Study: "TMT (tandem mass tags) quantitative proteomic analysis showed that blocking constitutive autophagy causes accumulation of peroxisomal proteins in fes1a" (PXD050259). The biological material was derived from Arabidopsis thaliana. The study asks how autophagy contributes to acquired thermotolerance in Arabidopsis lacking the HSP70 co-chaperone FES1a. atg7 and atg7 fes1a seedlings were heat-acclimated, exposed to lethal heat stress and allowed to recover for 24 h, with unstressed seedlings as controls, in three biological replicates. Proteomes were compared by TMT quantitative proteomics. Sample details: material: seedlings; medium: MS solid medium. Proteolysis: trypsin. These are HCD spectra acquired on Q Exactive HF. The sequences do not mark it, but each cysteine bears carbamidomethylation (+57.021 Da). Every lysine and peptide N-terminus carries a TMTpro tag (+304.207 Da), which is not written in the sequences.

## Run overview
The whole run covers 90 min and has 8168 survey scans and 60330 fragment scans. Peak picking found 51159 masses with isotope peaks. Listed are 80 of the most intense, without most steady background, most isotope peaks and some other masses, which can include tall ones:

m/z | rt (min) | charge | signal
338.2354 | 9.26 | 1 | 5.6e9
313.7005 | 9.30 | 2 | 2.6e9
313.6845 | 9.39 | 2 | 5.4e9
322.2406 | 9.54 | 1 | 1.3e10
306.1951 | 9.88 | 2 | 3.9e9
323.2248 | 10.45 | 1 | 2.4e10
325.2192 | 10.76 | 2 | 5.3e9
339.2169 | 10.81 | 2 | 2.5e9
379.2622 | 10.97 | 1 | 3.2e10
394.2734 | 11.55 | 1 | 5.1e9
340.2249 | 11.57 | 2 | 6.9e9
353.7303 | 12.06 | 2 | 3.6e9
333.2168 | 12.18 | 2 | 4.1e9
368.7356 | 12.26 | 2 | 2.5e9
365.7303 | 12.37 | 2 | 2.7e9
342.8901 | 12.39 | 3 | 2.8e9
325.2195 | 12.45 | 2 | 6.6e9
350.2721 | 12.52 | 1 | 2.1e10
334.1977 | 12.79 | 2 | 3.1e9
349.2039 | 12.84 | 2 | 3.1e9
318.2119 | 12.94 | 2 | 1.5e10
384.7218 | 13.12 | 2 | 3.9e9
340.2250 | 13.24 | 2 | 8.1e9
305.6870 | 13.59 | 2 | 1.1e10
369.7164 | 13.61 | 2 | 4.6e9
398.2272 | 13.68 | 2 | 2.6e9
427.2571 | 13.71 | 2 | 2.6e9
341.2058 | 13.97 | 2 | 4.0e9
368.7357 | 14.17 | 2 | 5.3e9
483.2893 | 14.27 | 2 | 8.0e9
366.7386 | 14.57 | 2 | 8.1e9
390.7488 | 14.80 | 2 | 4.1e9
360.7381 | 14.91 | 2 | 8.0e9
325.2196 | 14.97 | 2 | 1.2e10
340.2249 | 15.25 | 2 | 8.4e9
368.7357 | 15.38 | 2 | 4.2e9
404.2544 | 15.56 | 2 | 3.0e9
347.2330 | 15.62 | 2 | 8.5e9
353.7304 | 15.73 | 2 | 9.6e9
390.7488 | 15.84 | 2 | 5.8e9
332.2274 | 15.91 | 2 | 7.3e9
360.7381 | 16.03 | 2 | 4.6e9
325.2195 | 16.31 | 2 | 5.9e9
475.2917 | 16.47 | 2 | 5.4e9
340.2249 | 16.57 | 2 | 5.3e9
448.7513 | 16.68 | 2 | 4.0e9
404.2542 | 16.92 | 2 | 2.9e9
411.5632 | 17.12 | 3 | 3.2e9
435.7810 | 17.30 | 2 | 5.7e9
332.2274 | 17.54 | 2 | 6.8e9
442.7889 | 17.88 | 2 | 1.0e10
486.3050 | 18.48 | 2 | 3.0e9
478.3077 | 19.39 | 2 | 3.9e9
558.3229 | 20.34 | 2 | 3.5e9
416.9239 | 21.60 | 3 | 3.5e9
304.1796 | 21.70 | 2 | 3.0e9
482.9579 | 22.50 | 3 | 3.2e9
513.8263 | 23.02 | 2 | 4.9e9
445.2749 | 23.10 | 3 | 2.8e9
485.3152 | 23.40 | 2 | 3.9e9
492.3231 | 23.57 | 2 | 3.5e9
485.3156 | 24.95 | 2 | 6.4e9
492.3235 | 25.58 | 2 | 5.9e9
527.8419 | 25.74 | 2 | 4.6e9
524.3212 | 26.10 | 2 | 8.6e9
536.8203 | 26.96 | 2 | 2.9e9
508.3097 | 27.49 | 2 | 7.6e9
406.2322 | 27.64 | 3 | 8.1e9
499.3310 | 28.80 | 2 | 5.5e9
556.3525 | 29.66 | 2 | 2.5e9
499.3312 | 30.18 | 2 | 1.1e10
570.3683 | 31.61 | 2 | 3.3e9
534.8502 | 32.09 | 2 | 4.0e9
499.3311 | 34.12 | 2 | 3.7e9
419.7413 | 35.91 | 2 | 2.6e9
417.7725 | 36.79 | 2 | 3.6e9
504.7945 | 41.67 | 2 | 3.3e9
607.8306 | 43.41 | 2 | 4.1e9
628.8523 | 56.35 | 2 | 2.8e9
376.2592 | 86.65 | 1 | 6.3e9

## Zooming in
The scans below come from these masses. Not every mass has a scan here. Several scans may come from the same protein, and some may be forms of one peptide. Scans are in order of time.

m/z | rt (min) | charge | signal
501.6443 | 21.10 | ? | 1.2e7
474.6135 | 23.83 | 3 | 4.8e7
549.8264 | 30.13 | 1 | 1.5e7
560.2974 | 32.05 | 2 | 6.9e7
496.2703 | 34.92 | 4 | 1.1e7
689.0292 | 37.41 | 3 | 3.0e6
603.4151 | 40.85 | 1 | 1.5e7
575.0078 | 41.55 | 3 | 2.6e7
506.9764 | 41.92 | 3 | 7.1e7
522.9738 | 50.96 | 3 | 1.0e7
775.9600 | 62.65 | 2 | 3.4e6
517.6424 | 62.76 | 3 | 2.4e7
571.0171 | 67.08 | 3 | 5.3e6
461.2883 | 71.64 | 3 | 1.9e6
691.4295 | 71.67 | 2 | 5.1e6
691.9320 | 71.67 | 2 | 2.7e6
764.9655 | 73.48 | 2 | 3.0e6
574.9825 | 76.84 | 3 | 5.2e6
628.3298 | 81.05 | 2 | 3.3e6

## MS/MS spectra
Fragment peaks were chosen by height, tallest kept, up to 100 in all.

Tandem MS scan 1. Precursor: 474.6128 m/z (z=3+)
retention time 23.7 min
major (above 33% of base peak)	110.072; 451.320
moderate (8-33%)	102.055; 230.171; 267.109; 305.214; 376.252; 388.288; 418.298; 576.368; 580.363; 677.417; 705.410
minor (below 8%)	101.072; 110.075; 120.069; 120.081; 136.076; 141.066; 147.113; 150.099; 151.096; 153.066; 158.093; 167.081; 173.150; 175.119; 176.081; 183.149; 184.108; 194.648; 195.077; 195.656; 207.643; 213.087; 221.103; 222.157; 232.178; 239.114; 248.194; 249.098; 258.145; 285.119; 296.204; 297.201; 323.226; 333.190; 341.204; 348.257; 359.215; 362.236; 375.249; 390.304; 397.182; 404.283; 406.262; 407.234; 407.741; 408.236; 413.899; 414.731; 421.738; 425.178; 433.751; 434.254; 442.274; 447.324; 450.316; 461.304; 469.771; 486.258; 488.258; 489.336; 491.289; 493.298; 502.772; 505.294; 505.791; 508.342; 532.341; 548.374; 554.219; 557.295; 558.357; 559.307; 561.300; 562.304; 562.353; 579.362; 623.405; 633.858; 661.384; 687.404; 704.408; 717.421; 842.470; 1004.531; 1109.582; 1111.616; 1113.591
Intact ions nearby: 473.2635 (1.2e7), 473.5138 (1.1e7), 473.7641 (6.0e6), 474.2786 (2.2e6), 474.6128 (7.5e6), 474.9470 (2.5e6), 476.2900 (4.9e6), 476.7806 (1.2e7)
Matched peaks:
451.320 y1 +K
580.363 y2 +E
717.421 y3 +H
359.215 y3(2+)
1004.531 y6 +GTE
502.772 y6(2+)
418.298 b1 +I
576.368 b3 +GT
705.410 b4 +E
842.470 b5 +H
421.738 b5(2+)
486.258 b6(2+) +E
562.353 y2-H2O
414.731 y4-H2O(2+)
558.357 b3-H2O
687.404 b4-H2O
390.304 a1
447.324 a2
548.374 a3
677.417 a4
239.114 int. EH-CO
249.098 int. EH-H2O
267.109 int. EH
425.178 int. GTEH
102.055 imm E
110.072 imm H
305.214 cleaved tag
Top candidate: IGTEHEK, 0.95
Protein: Glutamate--cysteine ligase, chloroplastic (GSH1, P46309)

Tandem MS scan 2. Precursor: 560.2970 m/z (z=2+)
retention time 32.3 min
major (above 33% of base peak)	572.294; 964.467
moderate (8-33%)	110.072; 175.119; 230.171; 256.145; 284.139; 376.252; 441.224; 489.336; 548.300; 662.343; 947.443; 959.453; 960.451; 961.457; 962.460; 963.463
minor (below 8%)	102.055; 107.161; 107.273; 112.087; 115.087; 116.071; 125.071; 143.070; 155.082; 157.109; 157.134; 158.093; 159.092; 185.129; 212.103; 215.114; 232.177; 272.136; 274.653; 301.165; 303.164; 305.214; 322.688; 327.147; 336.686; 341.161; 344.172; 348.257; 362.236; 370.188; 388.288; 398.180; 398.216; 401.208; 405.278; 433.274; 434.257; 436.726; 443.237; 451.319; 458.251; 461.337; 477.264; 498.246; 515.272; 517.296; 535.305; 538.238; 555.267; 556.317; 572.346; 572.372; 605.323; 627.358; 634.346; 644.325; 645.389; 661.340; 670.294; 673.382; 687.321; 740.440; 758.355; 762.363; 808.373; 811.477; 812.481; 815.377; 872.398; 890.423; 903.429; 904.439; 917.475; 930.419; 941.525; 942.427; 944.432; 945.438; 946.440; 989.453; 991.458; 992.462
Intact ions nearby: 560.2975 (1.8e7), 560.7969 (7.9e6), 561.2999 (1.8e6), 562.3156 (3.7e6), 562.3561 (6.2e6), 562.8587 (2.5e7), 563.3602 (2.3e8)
Matched peaks:
175.119 y1 +R
458.251 y3 +PW
515.272 y4 +G
572.294 y5 +G
687.321 y6 +D
758.355 y7 +A
362.236 b1 +G
433.274 b2 +A
548.300 b3 +D
605.323 b4 +G
662.343 b5 +G
157.109 y1-H2O
158.093 y1-NH3
344.172 y2-NH3
441.224 y3-NH3
498.246 y4-NH3
555.267 y5-NH3
670.294 y6-NH3
405.278 a2
634.346 a5
212.103 int. GGP
341.161 int. GPW
398.180 int. GGPW
112.087 imm R-NH3
159.092 imm W
305.214 cleaved tag
Top candidate: GADGGPWR, 0.99
Protein: Glutamate--cysteine ligase, chloroplastic (GSH1, P46309)

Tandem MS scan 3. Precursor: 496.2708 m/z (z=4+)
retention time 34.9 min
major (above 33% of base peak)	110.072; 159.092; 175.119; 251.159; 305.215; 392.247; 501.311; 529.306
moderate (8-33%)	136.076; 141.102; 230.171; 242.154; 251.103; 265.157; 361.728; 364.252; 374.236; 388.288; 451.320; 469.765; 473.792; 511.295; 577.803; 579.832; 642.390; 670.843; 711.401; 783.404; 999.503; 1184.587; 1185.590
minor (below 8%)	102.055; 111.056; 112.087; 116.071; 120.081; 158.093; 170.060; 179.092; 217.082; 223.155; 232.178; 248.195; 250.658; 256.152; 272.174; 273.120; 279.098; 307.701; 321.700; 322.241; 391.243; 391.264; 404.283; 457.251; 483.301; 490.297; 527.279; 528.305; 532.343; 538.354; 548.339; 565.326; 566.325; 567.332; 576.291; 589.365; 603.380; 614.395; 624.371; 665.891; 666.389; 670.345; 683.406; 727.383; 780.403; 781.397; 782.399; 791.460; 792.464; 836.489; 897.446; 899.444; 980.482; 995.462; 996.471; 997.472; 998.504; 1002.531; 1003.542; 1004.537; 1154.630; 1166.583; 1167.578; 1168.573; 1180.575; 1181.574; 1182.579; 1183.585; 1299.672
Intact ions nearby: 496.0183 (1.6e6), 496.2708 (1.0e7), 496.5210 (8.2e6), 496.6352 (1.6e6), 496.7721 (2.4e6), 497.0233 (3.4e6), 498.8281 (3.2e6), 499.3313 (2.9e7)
Matched peaks:
175.119 y1 +R
361.728 y3(2+) +KD
469.765 y5(2+) +TD
527.279 y6(2+) +D
577.803 y7(2+) +T
670.843 y8(2+) +W
727.383 y9(2+) +I
392.247 b1 +S
529.306 b2 +H
265.157 b2(2+)
642.390 b3 +I
321.700 b3(2+)
158.093 y1-NH3
273.120 y2-NH3
511.295 b2-H2O
256.152 b2-H2O(2+)
364.252 a1
501.311 a2
614.395 a3
217.082 int. TD
548.339 int. DK
110.072 imm H
112.087 imm R-NH3
159.092 imm W
305.215 cleaved tag
Top candidate: SHIWTDTDKDR, 0.99
Protein: Glutamate--cysteine ligase, chloroplastic (GSH1, P46309)

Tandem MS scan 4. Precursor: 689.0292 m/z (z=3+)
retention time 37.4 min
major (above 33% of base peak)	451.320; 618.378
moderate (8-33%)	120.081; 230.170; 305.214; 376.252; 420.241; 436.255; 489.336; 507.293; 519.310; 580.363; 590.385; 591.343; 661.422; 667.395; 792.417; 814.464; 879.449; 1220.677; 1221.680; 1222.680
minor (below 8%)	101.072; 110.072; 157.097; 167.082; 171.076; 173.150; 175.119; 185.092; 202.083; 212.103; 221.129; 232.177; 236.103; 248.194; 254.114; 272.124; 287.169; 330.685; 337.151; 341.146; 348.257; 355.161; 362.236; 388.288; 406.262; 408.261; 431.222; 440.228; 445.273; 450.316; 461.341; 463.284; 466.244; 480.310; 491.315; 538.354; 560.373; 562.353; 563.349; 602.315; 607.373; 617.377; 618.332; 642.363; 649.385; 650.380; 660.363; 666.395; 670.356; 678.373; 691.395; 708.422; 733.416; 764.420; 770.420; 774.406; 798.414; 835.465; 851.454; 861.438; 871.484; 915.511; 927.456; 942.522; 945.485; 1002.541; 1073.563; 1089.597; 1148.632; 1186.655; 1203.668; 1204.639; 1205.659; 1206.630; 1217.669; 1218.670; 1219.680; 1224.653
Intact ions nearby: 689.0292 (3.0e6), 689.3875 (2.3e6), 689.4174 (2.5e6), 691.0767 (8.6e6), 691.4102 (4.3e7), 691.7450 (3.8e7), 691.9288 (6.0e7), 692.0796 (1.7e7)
Matched peaks:
451.320 y1 +K
580.363 y2 +E
667.395 y3 +S
814.464 y4 +F
915.511 y5 +T
1002.541 y6 +S
362.236 b1 +G
463.284 b2 +T
591.343 b3 +Q
678.373 b4 +S
792.417 b5 +N
879.449 b6 +S
562.353 y2-H2O
649.385 y3-H2O
445.273 b2-H2O
660.363 b4-H2O
774.406 b5-H2O
861.438 b6-H2O
563.349 a3
650.380 a4
764.420 a5
851.454 a6
254.114 int. SPS-H2O
272.124 int. SPS
101.072 imm Q
120.081 imm F
305.214 cleaved tag
Top candidate: GTQSNSPSSTFSEK, 0.99
Protein: At4g04320 (Q66GJ2)

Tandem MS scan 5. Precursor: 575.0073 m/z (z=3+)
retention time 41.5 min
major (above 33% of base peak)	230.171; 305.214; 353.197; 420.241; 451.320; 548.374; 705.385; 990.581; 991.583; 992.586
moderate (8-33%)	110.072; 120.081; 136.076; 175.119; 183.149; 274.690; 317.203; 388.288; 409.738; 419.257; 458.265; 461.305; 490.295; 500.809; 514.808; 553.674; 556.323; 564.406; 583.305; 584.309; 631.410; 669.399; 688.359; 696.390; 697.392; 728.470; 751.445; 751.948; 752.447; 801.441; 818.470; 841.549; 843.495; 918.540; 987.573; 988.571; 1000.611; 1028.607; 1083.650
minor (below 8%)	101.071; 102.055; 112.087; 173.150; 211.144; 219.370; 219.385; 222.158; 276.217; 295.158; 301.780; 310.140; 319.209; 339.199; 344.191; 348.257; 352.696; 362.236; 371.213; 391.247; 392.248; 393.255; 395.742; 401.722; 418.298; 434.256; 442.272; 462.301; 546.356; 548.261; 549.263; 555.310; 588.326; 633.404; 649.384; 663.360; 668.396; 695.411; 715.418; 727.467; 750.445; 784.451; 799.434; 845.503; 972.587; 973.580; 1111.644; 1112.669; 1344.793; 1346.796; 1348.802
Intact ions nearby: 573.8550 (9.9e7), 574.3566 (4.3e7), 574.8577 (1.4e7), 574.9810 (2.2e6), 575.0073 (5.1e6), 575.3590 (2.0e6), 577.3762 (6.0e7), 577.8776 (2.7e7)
Matched peaks:
451.320 y1 +K
548.374 y2 +P
274.690 y2(2+)
695.411 y3 +M(+15.99)
705.385 b3 +RED
353.197 b3(2+)
818.470 b4 +I
409.738 b4(2+)
458.265 b5(2+) +P
1028.607 b6 +I
514.808 b6(2+)
588.326 b7(2+) +M(+15.99)
631.410 y3-CH4SO
841.549 y5-CH4SO
688.359 b3-NH3
344.191 b3-H2O(2+)
801.441 b4-NH3
1111.644 b7-CH4SO
1000.611 a6
553.674 precursor-CH4SO(3+)
102.055 imm E
112.087 imm R-NH3
305.214 cleaved tag
Top candidate: REDIPIM(+15.99)PK, 0.99
Protein: Glutamate--cysteine ligase, chloroplastic (GSH1, P46309)

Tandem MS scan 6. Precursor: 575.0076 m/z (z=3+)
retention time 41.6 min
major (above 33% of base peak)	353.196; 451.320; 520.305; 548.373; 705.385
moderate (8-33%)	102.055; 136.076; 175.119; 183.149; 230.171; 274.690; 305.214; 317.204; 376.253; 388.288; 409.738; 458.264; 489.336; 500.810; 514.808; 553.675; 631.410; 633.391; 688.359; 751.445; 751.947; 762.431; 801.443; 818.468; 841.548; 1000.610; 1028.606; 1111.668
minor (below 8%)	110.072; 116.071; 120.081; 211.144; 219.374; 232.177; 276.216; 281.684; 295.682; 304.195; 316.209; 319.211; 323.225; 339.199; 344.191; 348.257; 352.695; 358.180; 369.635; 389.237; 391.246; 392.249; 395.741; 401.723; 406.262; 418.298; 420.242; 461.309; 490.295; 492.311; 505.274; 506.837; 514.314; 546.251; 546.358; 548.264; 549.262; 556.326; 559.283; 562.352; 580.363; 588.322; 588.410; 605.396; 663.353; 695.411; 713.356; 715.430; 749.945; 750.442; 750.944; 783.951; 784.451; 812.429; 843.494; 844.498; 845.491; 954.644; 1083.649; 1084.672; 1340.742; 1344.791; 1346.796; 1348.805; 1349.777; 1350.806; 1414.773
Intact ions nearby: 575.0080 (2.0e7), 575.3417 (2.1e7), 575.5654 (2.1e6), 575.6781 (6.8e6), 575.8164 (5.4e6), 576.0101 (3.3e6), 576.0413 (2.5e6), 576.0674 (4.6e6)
Same precursor as scan 5 and at about the same time. Shared peaks include scan 5's b5(2+), b6, b6(2+), b7(2+), y1, y2, y2(2+) and y3.
Matched peaks:
451.320 y1 +K
548.373 y2 +P
274.690 y2(2+)
695.411 y3 +M(+15.99)
295.682 b2(2+) +RE
705.385 b3 +D
353.196 b3(2+)
818.468 b4 +I
409.738 b4(2+)
458.264 b5(2+) +P
1028.606 b6 +I
514.808 b6(2+)
588.322 b7(2+) +M(+15.99)
631.410 y3-CH4SO
841.548 y5-CH4SO
688.359 b3-NH3
344.191 b3-H2O(2+)
801.443 b4-NH3
1000.610 a6
553.675 precursor-CH4SO(3+)
183.149 int. IP-CO
211.144 int. IP
358.180 int. PIM(+15.99)
102.055 imm E
305.214 cleaved tag
Top candidate: REDIPIM(+15.99)PK, 0.99
Protein: Glutamate--cysteine ligase, chloroplastic (GSH1, P46309)

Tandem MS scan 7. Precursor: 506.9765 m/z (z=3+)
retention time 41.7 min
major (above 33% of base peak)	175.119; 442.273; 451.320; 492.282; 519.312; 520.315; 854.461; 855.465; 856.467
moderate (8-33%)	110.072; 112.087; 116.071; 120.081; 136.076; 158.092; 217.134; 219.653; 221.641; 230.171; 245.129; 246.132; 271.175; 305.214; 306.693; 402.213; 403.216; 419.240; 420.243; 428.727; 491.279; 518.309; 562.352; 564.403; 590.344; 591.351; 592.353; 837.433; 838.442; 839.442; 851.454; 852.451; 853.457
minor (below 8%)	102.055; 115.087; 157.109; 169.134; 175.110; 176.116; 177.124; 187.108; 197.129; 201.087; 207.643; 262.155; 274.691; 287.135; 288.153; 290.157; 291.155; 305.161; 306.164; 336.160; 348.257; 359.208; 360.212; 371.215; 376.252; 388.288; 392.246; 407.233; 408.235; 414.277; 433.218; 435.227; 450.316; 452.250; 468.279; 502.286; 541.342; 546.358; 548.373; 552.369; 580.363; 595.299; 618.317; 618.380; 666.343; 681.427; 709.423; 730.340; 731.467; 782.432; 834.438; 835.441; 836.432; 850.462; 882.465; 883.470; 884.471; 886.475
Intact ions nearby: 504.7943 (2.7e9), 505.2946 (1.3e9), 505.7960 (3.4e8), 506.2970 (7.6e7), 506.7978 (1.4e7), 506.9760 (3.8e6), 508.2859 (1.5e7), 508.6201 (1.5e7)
Matched peaks:
451.320 y1 +K
564.403 y2 +L
442.273 b1 +H
221.641 b1(2+)
541.342 b2 +V
271.175 b2(2+)
306.693 b3(2+) +A
371.215 b4(2+) +E
428.727 b5(2+) +D
838.442 b5-H2O
414.277 a1
102.055 imm E
110.072 imm H
305.214 cleaved tag
Top candidate: HVAEDVLK, 0.90
Protein: Glutamate--cysteine ligase, chloroplastic (GSH1, P46309)

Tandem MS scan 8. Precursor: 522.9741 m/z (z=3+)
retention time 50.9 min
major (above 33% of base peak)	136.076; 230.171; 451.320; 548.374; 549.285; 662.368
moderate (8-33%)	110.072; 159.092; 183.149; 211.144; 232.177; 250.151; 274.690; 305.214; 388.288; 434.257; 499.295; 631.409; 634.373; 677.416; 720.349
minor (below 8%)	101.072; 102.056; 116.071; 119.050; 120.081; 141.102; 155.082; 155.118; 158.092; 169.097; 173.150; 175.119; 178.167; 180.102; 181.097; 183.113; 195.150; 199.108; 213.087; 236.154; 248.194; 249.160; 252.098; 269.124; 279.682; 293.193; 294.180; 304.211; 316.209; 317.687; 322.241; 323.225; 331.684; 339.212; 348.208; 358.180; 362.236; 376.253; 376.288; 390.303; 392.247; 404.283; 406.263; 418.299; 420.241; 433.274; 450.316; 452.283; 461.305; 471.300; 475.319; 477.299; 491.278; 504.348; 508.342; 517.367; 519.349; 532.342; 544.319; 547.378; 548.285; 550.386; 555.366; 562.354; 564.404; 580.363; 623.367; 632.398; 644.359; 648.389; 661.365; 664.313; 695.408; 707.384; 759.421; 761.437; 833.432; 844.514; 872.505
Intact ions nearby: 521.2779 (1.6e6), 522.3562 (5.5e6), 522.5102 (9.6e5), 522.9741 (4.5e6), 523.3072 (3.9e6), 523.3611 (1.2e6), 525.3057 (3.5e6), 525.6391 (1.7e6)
Compared with scan 5, this peptide measures about 156.10 Da lighter. The peaks in common include scan 5's y1, y2, y2(2+) and y3. Moved by the same mass: that scan's b3 to 549.285 (b2 here), b4 to 662.368 (b3 here), b6 to 872.505 (b5 here).
Matched peaks:
451.320 y1 +K
548.374 y2 +P
274.690 y2(2+)
695.408 y3 +M(+15.99)
348.208 y3(2+)
434.257 b1 +E
549.285 b2 +D
662.368 b3 +I
759.421 b4 +P
872.505 b5 +I
631.409 y3-CH4SO
316.209 y3-CH4SO(2+)
644.359 b3-H2O
406.263 a1
634.373 a3
844.514 a5
183.149 int. IP-CO
211.144 int. IP
358.180 int. PIM(+15.99)
102.056 imm E
305.214 cleaved tag
Top candidate: EDIPIM(+15.99)PK, 0.99
Protein: Glutamate--cysteine ligase, chloroplastic (GSH1, P46309)

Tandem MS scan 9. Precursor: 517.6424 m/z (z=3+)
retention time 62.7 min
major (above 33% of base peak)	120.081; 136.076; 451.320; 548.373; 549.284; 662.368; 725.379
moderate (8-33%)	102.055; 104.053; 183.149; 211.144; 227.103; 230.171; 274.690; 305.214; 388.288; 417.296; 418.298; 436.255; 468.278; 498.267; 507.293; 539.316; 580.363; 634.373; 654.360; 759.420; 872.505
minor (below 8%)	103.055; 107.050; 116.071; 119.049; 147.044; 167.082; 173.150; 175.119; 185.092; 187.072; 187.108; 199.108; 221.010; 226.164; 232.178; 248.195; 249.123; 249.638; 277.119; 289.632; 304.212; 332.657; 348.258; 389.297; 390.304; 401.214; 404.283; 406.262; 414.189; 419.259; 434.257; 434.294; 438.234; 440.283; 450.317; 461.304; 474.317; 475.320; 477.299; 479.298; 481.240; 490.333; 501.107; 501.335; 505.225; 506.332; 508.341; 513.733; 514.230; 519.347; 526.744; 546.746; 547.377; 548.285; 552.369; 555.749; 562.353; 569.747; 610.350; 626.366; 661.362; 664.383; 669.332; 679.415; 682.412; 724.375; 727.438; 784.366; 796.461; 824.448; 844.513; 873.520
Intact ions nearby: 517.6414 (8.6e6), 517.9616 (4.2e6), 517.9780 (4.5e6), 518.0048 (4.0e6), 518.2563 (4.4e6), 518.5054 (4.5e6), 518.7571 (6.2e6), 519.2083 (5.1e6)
Compared with scan 8, this peptide measures about 16.00 Da lighter. Shared peaks include that scan's b1, b2, b3, b4, b5, y1, y2 and y2(2+). Moved by the same mass: that scan's y3 to 679.415.
Matched peaks:
451.320 y1 +K
226.164 y1(2+)
548.373 y2 +P
274.690 y2(2+)
679.415 y3 +M
434.257 b1 +E
549.284 b2 +D
662.368 b3 +I
759.420 b4 +P
872.505 b5 +I
434.294 y1-NH3
406.262 a1
634.373 a3
844.513 a5
102.055 imm E
104.053 imm M
305.214 cleaved tag
Top candidate: EDIPIMPK, 0.99
Protein: Glutamate--cysteine ligase, chloroplastic (GSH1, P46309)

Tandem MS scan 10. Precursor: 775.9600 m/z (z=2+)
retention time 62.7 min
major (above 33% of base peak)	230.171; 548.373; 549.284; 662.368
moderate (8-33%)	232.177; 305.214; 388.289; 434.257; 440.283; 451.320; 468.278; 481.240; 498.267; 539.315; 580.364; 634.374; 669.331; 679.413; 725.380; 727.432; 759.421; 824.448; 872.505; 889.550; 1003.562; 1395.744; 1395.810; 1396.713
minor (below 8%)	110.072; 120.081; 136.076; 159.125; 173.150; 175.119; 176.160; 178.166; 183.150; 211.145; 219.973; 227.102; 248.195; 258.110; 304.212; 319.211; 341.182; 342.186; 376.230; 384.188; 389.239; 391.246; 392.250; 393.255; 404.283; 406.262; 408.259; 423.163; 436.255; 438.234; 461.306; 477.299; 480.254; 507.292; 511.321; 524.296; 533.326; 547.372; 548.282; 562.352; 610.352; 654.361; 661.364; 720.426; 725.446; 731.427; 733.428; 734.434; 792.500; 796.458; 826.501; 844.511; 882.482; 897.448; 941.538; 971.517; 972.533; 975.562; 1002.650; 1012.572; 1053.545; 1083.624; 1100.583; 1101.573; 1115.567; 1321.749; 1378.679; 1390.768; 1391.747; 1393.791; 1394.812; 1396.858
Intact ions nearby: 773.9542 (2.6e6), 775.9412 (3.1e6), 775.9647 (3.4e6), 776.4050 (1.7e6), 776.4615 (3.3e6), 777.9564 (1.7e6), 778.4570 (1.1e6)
Same neutral mass as scan 9, at another charge and at about the same time. Recurring here: scan 9's b1, b2, b3, b4, b5, y1, y2 and y3.
Matched peaks:
451.320 y1 +K
548.373 y2 +P
679.413 y3 +M
792.500 y4 +I
889.550 y5 +P
434.257 b1 +E
549.284 b2 +D
662.368 b3 +I
759.421 b4 +P
872.505 b5 +I
406.262 a1
634.374 a3
731.427 a4
844.511 a5
183.150 int. IP-CO
211.145 int. IP
342.186 int. PIM
305.214 cleaved tag
Top candidate: EDIPIMPK, 0.99
Protein: Glutamate--cysteine ligase, chloroplastic (GSH1, P46309)
Another precursor seems to contribute: YAADVFEK, charge 2, m/z 775.94; its peaks: b2 539.315, y2 580.364, b3 610.352, b4 725.380, y3 727.432, b5 824.448, y4 826.501, b6 971.517

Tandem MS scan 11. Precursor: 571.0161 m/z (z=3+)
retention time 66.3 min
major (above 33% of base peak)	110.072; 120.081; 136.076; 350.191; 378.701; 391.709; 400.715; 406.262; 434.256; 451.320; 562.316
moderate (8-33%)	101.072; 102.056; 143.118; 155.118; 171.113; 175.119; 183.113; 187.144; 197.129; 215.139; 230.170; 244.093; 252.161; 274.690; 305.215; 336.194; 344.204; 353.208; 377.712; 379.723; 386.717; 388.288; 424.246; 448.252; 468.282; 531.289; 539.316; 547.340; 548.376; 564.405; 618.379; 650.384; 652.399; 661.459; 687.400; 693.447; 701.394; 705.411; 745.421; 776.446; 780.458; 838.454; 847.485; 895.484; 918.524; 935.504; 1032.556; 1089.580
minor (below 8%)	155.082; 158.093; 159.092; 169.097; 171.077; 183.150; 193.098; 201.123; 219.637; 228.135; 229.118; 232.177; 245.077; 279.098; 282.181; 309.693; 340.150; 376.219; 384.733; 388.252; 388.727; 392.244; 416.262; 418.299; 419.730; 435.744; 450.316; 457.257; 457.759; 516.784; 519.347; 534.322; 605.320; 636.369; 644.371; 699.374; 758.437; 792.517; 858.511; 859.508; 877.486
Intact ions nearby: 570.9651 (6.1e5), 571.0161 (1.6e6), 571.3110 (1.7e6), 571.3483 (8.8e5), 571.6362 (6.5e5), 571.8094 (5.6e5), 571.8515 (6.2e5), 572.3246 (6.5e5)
Matched peaks:
451.320 y1 +K
564.405 y2 +L
693.447 y3 +E
792.517 y4 +V
434.256 b1 +E
547.340 b2 +L
618.379 b3 +A
705.411 b4 +S
776.446 b5 +A
847.485 b6 +A
918.524 b7 +A
388.252 y4-NH3(2+)
687.400 b4-H2O
758.437 b5-H2O
406.262 a1
519.347 a2
102.056 imm E
305.215 cleaved tag
Top candidate: ELASAAAVELK with an M+1 precursor, 0.99
Protein: Kinesin-like protein KIN-7D, mitochondrial (KIN7D, Q8W5R5)

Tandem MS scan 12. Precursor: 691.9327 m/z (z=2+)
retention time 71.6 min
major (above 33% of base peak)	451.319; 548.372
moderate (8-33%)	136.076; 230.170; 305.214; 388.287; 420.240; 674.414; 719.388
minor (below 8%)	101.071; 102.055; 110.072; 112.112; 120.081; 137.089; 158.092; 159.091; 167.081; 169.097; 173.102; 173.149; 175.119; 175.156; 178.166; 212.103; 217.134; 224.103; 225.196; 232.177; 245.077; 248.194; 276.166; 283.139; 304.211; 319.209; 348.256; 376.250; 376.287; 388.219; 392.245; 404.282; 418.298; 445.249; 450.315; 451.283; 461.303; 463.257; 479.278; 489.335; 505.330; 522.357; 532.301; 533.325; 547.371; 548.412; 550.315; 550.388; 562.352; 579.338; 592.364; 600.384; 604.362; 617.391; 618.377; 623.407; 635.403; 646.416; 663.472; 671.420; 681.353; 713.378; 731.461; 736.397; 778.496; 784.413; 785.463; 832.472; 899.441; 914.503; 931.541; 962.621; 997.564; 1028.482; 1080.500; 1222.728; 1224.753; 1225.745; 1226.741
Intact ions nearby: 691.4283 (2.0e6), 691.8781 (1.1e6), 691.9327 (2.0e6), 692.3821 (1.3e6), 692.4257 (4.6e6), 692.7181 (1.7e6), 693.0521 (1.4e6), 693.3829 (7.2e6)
Matched peaks:
451.319 y1 +K
550.388 y2 +V
663.472 y3 +L
778.496 y4 +D
962.621 y6 +LA
420.240 b1 +D
533.325 b2 +L
604.362 b3 +A
719.388 b4 +D
832.472 b5 +L
931.541 b6 +V
392.245 a1
505.330 a2
305.214 cleaved tag
Top candidate: DLADLVK with an M+1 precursor, 0.85 / ALDDLVK with an M+1 precursor, 0.10
Protein: ACD11 homolog protein (At4g39670, Q8L7U7)

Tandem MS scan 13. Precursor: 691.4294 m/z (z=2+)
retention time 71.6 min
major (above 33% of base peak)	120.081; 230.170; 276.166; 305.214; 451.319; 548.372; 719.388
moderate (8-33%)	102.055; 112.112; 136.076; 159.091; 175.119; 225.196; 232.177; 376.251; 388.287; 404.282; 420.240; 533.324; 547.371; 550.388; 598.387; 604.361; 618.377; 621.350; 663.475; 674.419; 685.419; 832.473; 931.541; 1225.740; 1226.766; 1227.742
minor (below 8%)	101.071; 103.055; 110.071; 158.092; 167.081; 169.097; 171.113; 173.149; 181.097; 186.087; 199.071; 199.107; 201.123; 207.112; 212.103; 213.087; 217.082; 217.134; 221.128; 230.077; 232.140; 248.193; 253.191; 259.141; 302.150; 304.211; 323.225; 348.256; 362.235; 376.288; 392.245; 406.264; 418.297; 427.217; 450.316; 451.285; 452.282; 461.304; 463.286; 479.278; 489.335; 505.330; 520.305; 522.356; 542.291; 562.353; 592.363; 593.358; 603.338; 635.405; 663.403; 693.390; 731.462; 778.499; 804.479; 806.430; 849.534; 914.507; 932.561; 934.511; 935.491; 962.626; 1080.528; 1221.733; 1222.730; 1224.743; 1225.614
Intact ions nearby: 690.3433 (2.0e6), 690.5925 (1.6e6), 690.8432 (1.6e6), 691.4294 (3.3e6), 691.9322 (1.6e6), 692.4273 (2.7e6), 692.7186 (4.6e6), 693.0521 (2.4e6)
Matched peaks:
451.319 y1 +K
550.388 y2 +V
663.475 y3 +L
778.499 y4 +D
849.534 y5 +A
962.626 y6 +L
420.240 b1 +D
533.324 b2 +L
604.361 b3 +A
719.388 b4 +D
832.473 b5 +L
931.541 b6 +V
392.245 a1
505.330 a2
804.479 a5
305.214 cleaved tag
Top candidate: DLADLVK, 0.99
Protein: ACD11 homolog protein (At4g39670, Q8L7U7)

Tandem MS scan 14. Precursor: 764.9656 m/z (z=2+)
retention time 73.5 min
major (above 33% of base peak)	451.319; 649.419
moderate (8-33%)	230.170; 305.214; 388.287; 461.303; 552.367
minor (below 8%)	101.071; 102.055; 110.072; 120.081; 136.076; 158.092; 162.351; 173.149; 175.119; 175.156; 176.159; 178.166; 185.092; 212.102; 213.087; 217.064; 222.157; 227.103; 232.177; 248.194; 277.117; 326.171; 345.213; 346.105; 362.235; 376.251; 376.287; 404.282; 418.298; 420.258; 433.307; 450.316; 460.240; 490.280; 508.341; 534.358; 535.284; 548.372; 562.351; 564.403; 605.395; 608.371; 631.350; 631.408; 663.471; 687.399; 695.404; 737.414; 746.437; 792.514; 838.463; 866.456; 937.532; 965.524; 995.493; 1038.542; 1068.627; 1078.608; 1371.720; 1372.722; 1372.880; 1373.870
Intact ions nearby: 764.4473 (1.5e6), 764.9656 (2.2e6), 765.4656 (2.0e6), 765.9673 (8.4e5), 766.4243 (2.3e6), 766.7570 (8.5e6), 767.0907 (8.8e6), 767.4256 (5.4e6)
Matched peaks:
451.319 y1 +K
564.403 y2 +I
663.471 y3 +V
792.514 y4 +E
1068.627 y6 +FE
362.235 b1 +G
461.303 b2 +V
608.371 b3 +F
737.414 b4 +E
866.456 b5 +E
965.524 b6 +V
1078.608 b7 +I
433.307 a2
838.463 a5
937.532 a6
102.055 imm E
120.081 imm F
305.214 cleaved tag
Top candidate: GVFEEVIK, 0.99
Protein: Tetratricopeptide repeat (TPR)-like superfamily protein (AN1_LOCUS497, A0A654E862)

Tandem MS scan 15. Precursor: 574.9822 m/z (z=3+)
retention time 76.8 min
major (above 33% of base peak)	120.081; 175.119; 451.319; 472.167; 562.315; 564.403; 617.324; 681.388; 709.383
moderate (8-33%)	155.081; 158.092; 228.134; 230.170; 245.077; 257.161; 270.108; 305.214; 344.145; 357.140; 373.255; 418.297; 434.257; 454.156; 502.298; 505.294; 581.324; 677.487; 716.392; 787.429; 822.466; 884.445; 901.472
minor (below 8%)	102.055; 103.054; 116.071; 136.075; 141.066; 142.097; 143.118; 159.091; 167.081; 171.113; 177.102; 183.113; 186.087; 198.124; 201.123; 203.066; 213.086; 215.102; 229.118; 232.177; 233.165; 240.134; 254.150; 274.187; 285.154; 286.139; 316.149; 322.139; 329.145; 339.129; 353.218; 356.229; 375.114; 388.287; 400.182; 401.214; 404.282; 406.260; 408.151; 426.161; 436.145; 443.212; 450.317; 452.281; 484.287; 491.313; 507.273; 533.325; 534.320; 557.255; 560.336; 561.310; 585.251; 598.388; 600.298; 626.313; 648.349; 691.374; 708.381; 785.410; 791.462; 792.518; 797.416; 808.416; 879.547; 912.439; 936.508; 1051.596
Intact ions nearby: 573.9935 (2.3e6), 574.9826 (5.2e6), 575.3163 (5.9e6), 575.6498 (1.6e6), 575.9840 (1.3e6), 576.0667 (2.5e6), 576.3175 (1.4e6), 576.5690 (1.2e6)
Matched peaks:
175.119 y1 +R
274.187 y2 +V
373.255 y3 +V
502.298 y4 +E
617.324 y5 +D
716.392 y6 +V
787.429 y7 +A
901.472 y8 +N
434.257 b1 +E
505.294 b2 +A
562.315 b3 +G
709.383 b4 +F
822.466 b5 +L
936.508 b6 +N
158.092 y1-NH3
257.161 y2-NH3
356.229 y3-NH3
484.287 y4-H2O
600.298 y5-NH3
884.445 y8-NH3
691.374 b4-H2O
406.260 a1
534.320 a3
681.388 a4
143.118 int. AV-CO
171.113 int. AV
186.087 int. NA
201.123 int. EV-CO
215.102 int. VD
228.134 int. LN
229.118 int. EV
245.077 int. DE
285.154 int. NAV
286.139 int. AVD
344.145 int. VDE
400.182 int. NAVD
443.212 int. VDEV
102.055 imm E
120.081 imm F
305.214 cleaved tag
Top candidate: EAGFLNAVDEVVR, 0.99
Protein: Glutamate--cysteine ligase, chloroplastic (GSH1, P46309)

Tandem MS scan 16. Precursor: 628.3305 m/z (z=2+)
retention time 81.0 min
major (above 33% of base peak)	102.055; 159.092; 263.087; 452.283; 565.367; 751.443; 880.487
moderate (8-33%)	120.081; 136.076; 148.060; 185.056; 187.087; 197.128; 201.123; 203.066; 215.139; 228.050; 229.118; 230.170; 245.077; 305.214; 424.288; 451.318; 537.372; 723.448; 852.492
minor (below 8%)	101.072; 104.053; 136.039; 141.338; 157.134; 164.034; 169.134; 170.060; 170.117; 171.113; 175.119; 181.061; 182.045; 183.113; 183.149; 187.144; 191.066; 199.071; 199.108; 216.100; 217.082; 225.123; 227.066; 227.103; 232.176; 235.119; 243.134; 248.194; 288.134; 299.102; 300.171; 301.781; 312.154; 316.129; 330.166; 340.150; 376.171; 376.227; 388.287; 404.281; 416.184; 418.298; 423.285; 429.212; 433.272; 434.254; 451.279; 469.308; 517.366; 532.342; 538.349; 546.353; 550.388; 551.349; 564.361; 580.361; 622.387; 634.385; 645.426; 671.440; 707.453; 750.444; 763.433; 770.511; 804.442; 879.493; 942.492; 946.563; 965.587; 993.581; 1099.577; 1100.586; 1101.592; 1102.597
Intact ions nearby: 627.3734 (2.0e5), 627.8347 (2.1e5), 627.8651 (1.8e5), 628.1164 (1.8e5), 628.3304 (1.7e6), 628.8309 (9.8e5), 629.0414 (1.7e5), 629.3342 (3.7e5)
Matched peaks:
148.060 y1 +E
263.087 y2 +D
376.171 y3 +I
452.283 b1 +F
565.367 b2 +L
751.443 b3 +W
880.487 b4 +E
993.581 b5 +I
245.077 y2-H2O
424.288 a1
537.372 a2
723.448 a3
852.492 a4
201.123 int. ID-CO
215.139 int. EI-CO
225.123 int. EI-H2O
229.118 int. ID
243.134 int. EI
288.134 int. WE-CO
300.171 int. LW
316.129 int. WE
429.212 int. LWE
102.055 imm E
120.081 imm F
159.092 imm W
305.214 cleaved tag
Top candidate: FLWEIDE, 0.98
Protein: Tetratricopeptide repeat (TPR)-like superfamily protein (AN1_LOCUS497, A0A654E862)

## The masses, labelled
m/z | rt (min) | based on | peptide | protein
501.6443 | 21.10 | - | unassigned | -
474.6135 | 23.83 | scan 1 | IGTEHEK | GSH1
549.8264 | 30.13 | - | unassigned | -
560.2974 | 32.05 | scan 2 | GADGGPWR | GSH1
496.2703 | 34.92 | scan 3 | SHIWTDTDKDR | GSH1
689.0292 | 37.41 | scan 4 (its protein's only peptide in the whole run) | GTQSNSPSSTFSEK | At4g04320 (Q66GJ2) (rests on one peptide)
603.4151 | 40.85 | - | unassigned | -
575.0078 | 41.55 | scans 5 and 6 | REDIPIM(+15.99)PK | GSH1
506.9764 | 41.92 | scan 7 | HVAEDVLK | GSH1
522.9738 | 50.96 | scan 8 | EDIPIM(+15.99)PK | GSH1
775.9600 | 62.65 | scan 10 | EDIPIMPK | GSH1
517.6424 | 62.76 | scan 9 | EDIPIMPK | GSH1
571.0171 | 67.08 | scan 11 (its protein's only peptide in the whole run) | ELASAAAVELK with an M+1 precursor | KIN7D (rests on one peptide)
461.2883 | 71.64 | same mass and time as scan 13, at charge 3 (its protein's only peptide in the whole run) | DLADLVK | At4g39670 (rests on one peptide)
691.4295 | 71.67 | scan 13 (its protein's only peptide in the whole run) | DLADLVK | At4g39670 (rests on one peptide)
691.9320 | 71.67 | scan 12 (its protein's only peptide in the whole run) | DLADLVK with an M+1 precursor | At4g39670 (rests on one peptide)
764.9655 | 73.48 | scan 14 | GVFEEVIK | Tetratricopeptide repeat (TPR)-like superfamily protein (A0A654E862)
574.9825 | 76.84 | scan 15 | EAGFLNAVDEVVR | GSH1
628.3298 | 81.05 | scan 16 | FLWEIDE | Tetratricopeptide repeat (TPR)-like superfamily protein (A0A654E862)

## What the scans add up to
- Scans 1, 2, 3, 5, 6, 7, 8, 9, 10 and 15: 7 peptides of Glutamate--cysteine ligase, chloroplastic (GSH1, P46309). These scans cover residues 110-116, 218-226, 301-311, 396-403, 460-467 and 480-492 of its 522 residues.
- Scans 14 and 16: 2 peptides of Tetratricopeptide repeat (TPR)-like superfamily protein (AN1_LOCUS497, A0A654E862). These scans cover residues 62-69 and 309-315 of its 315 residues.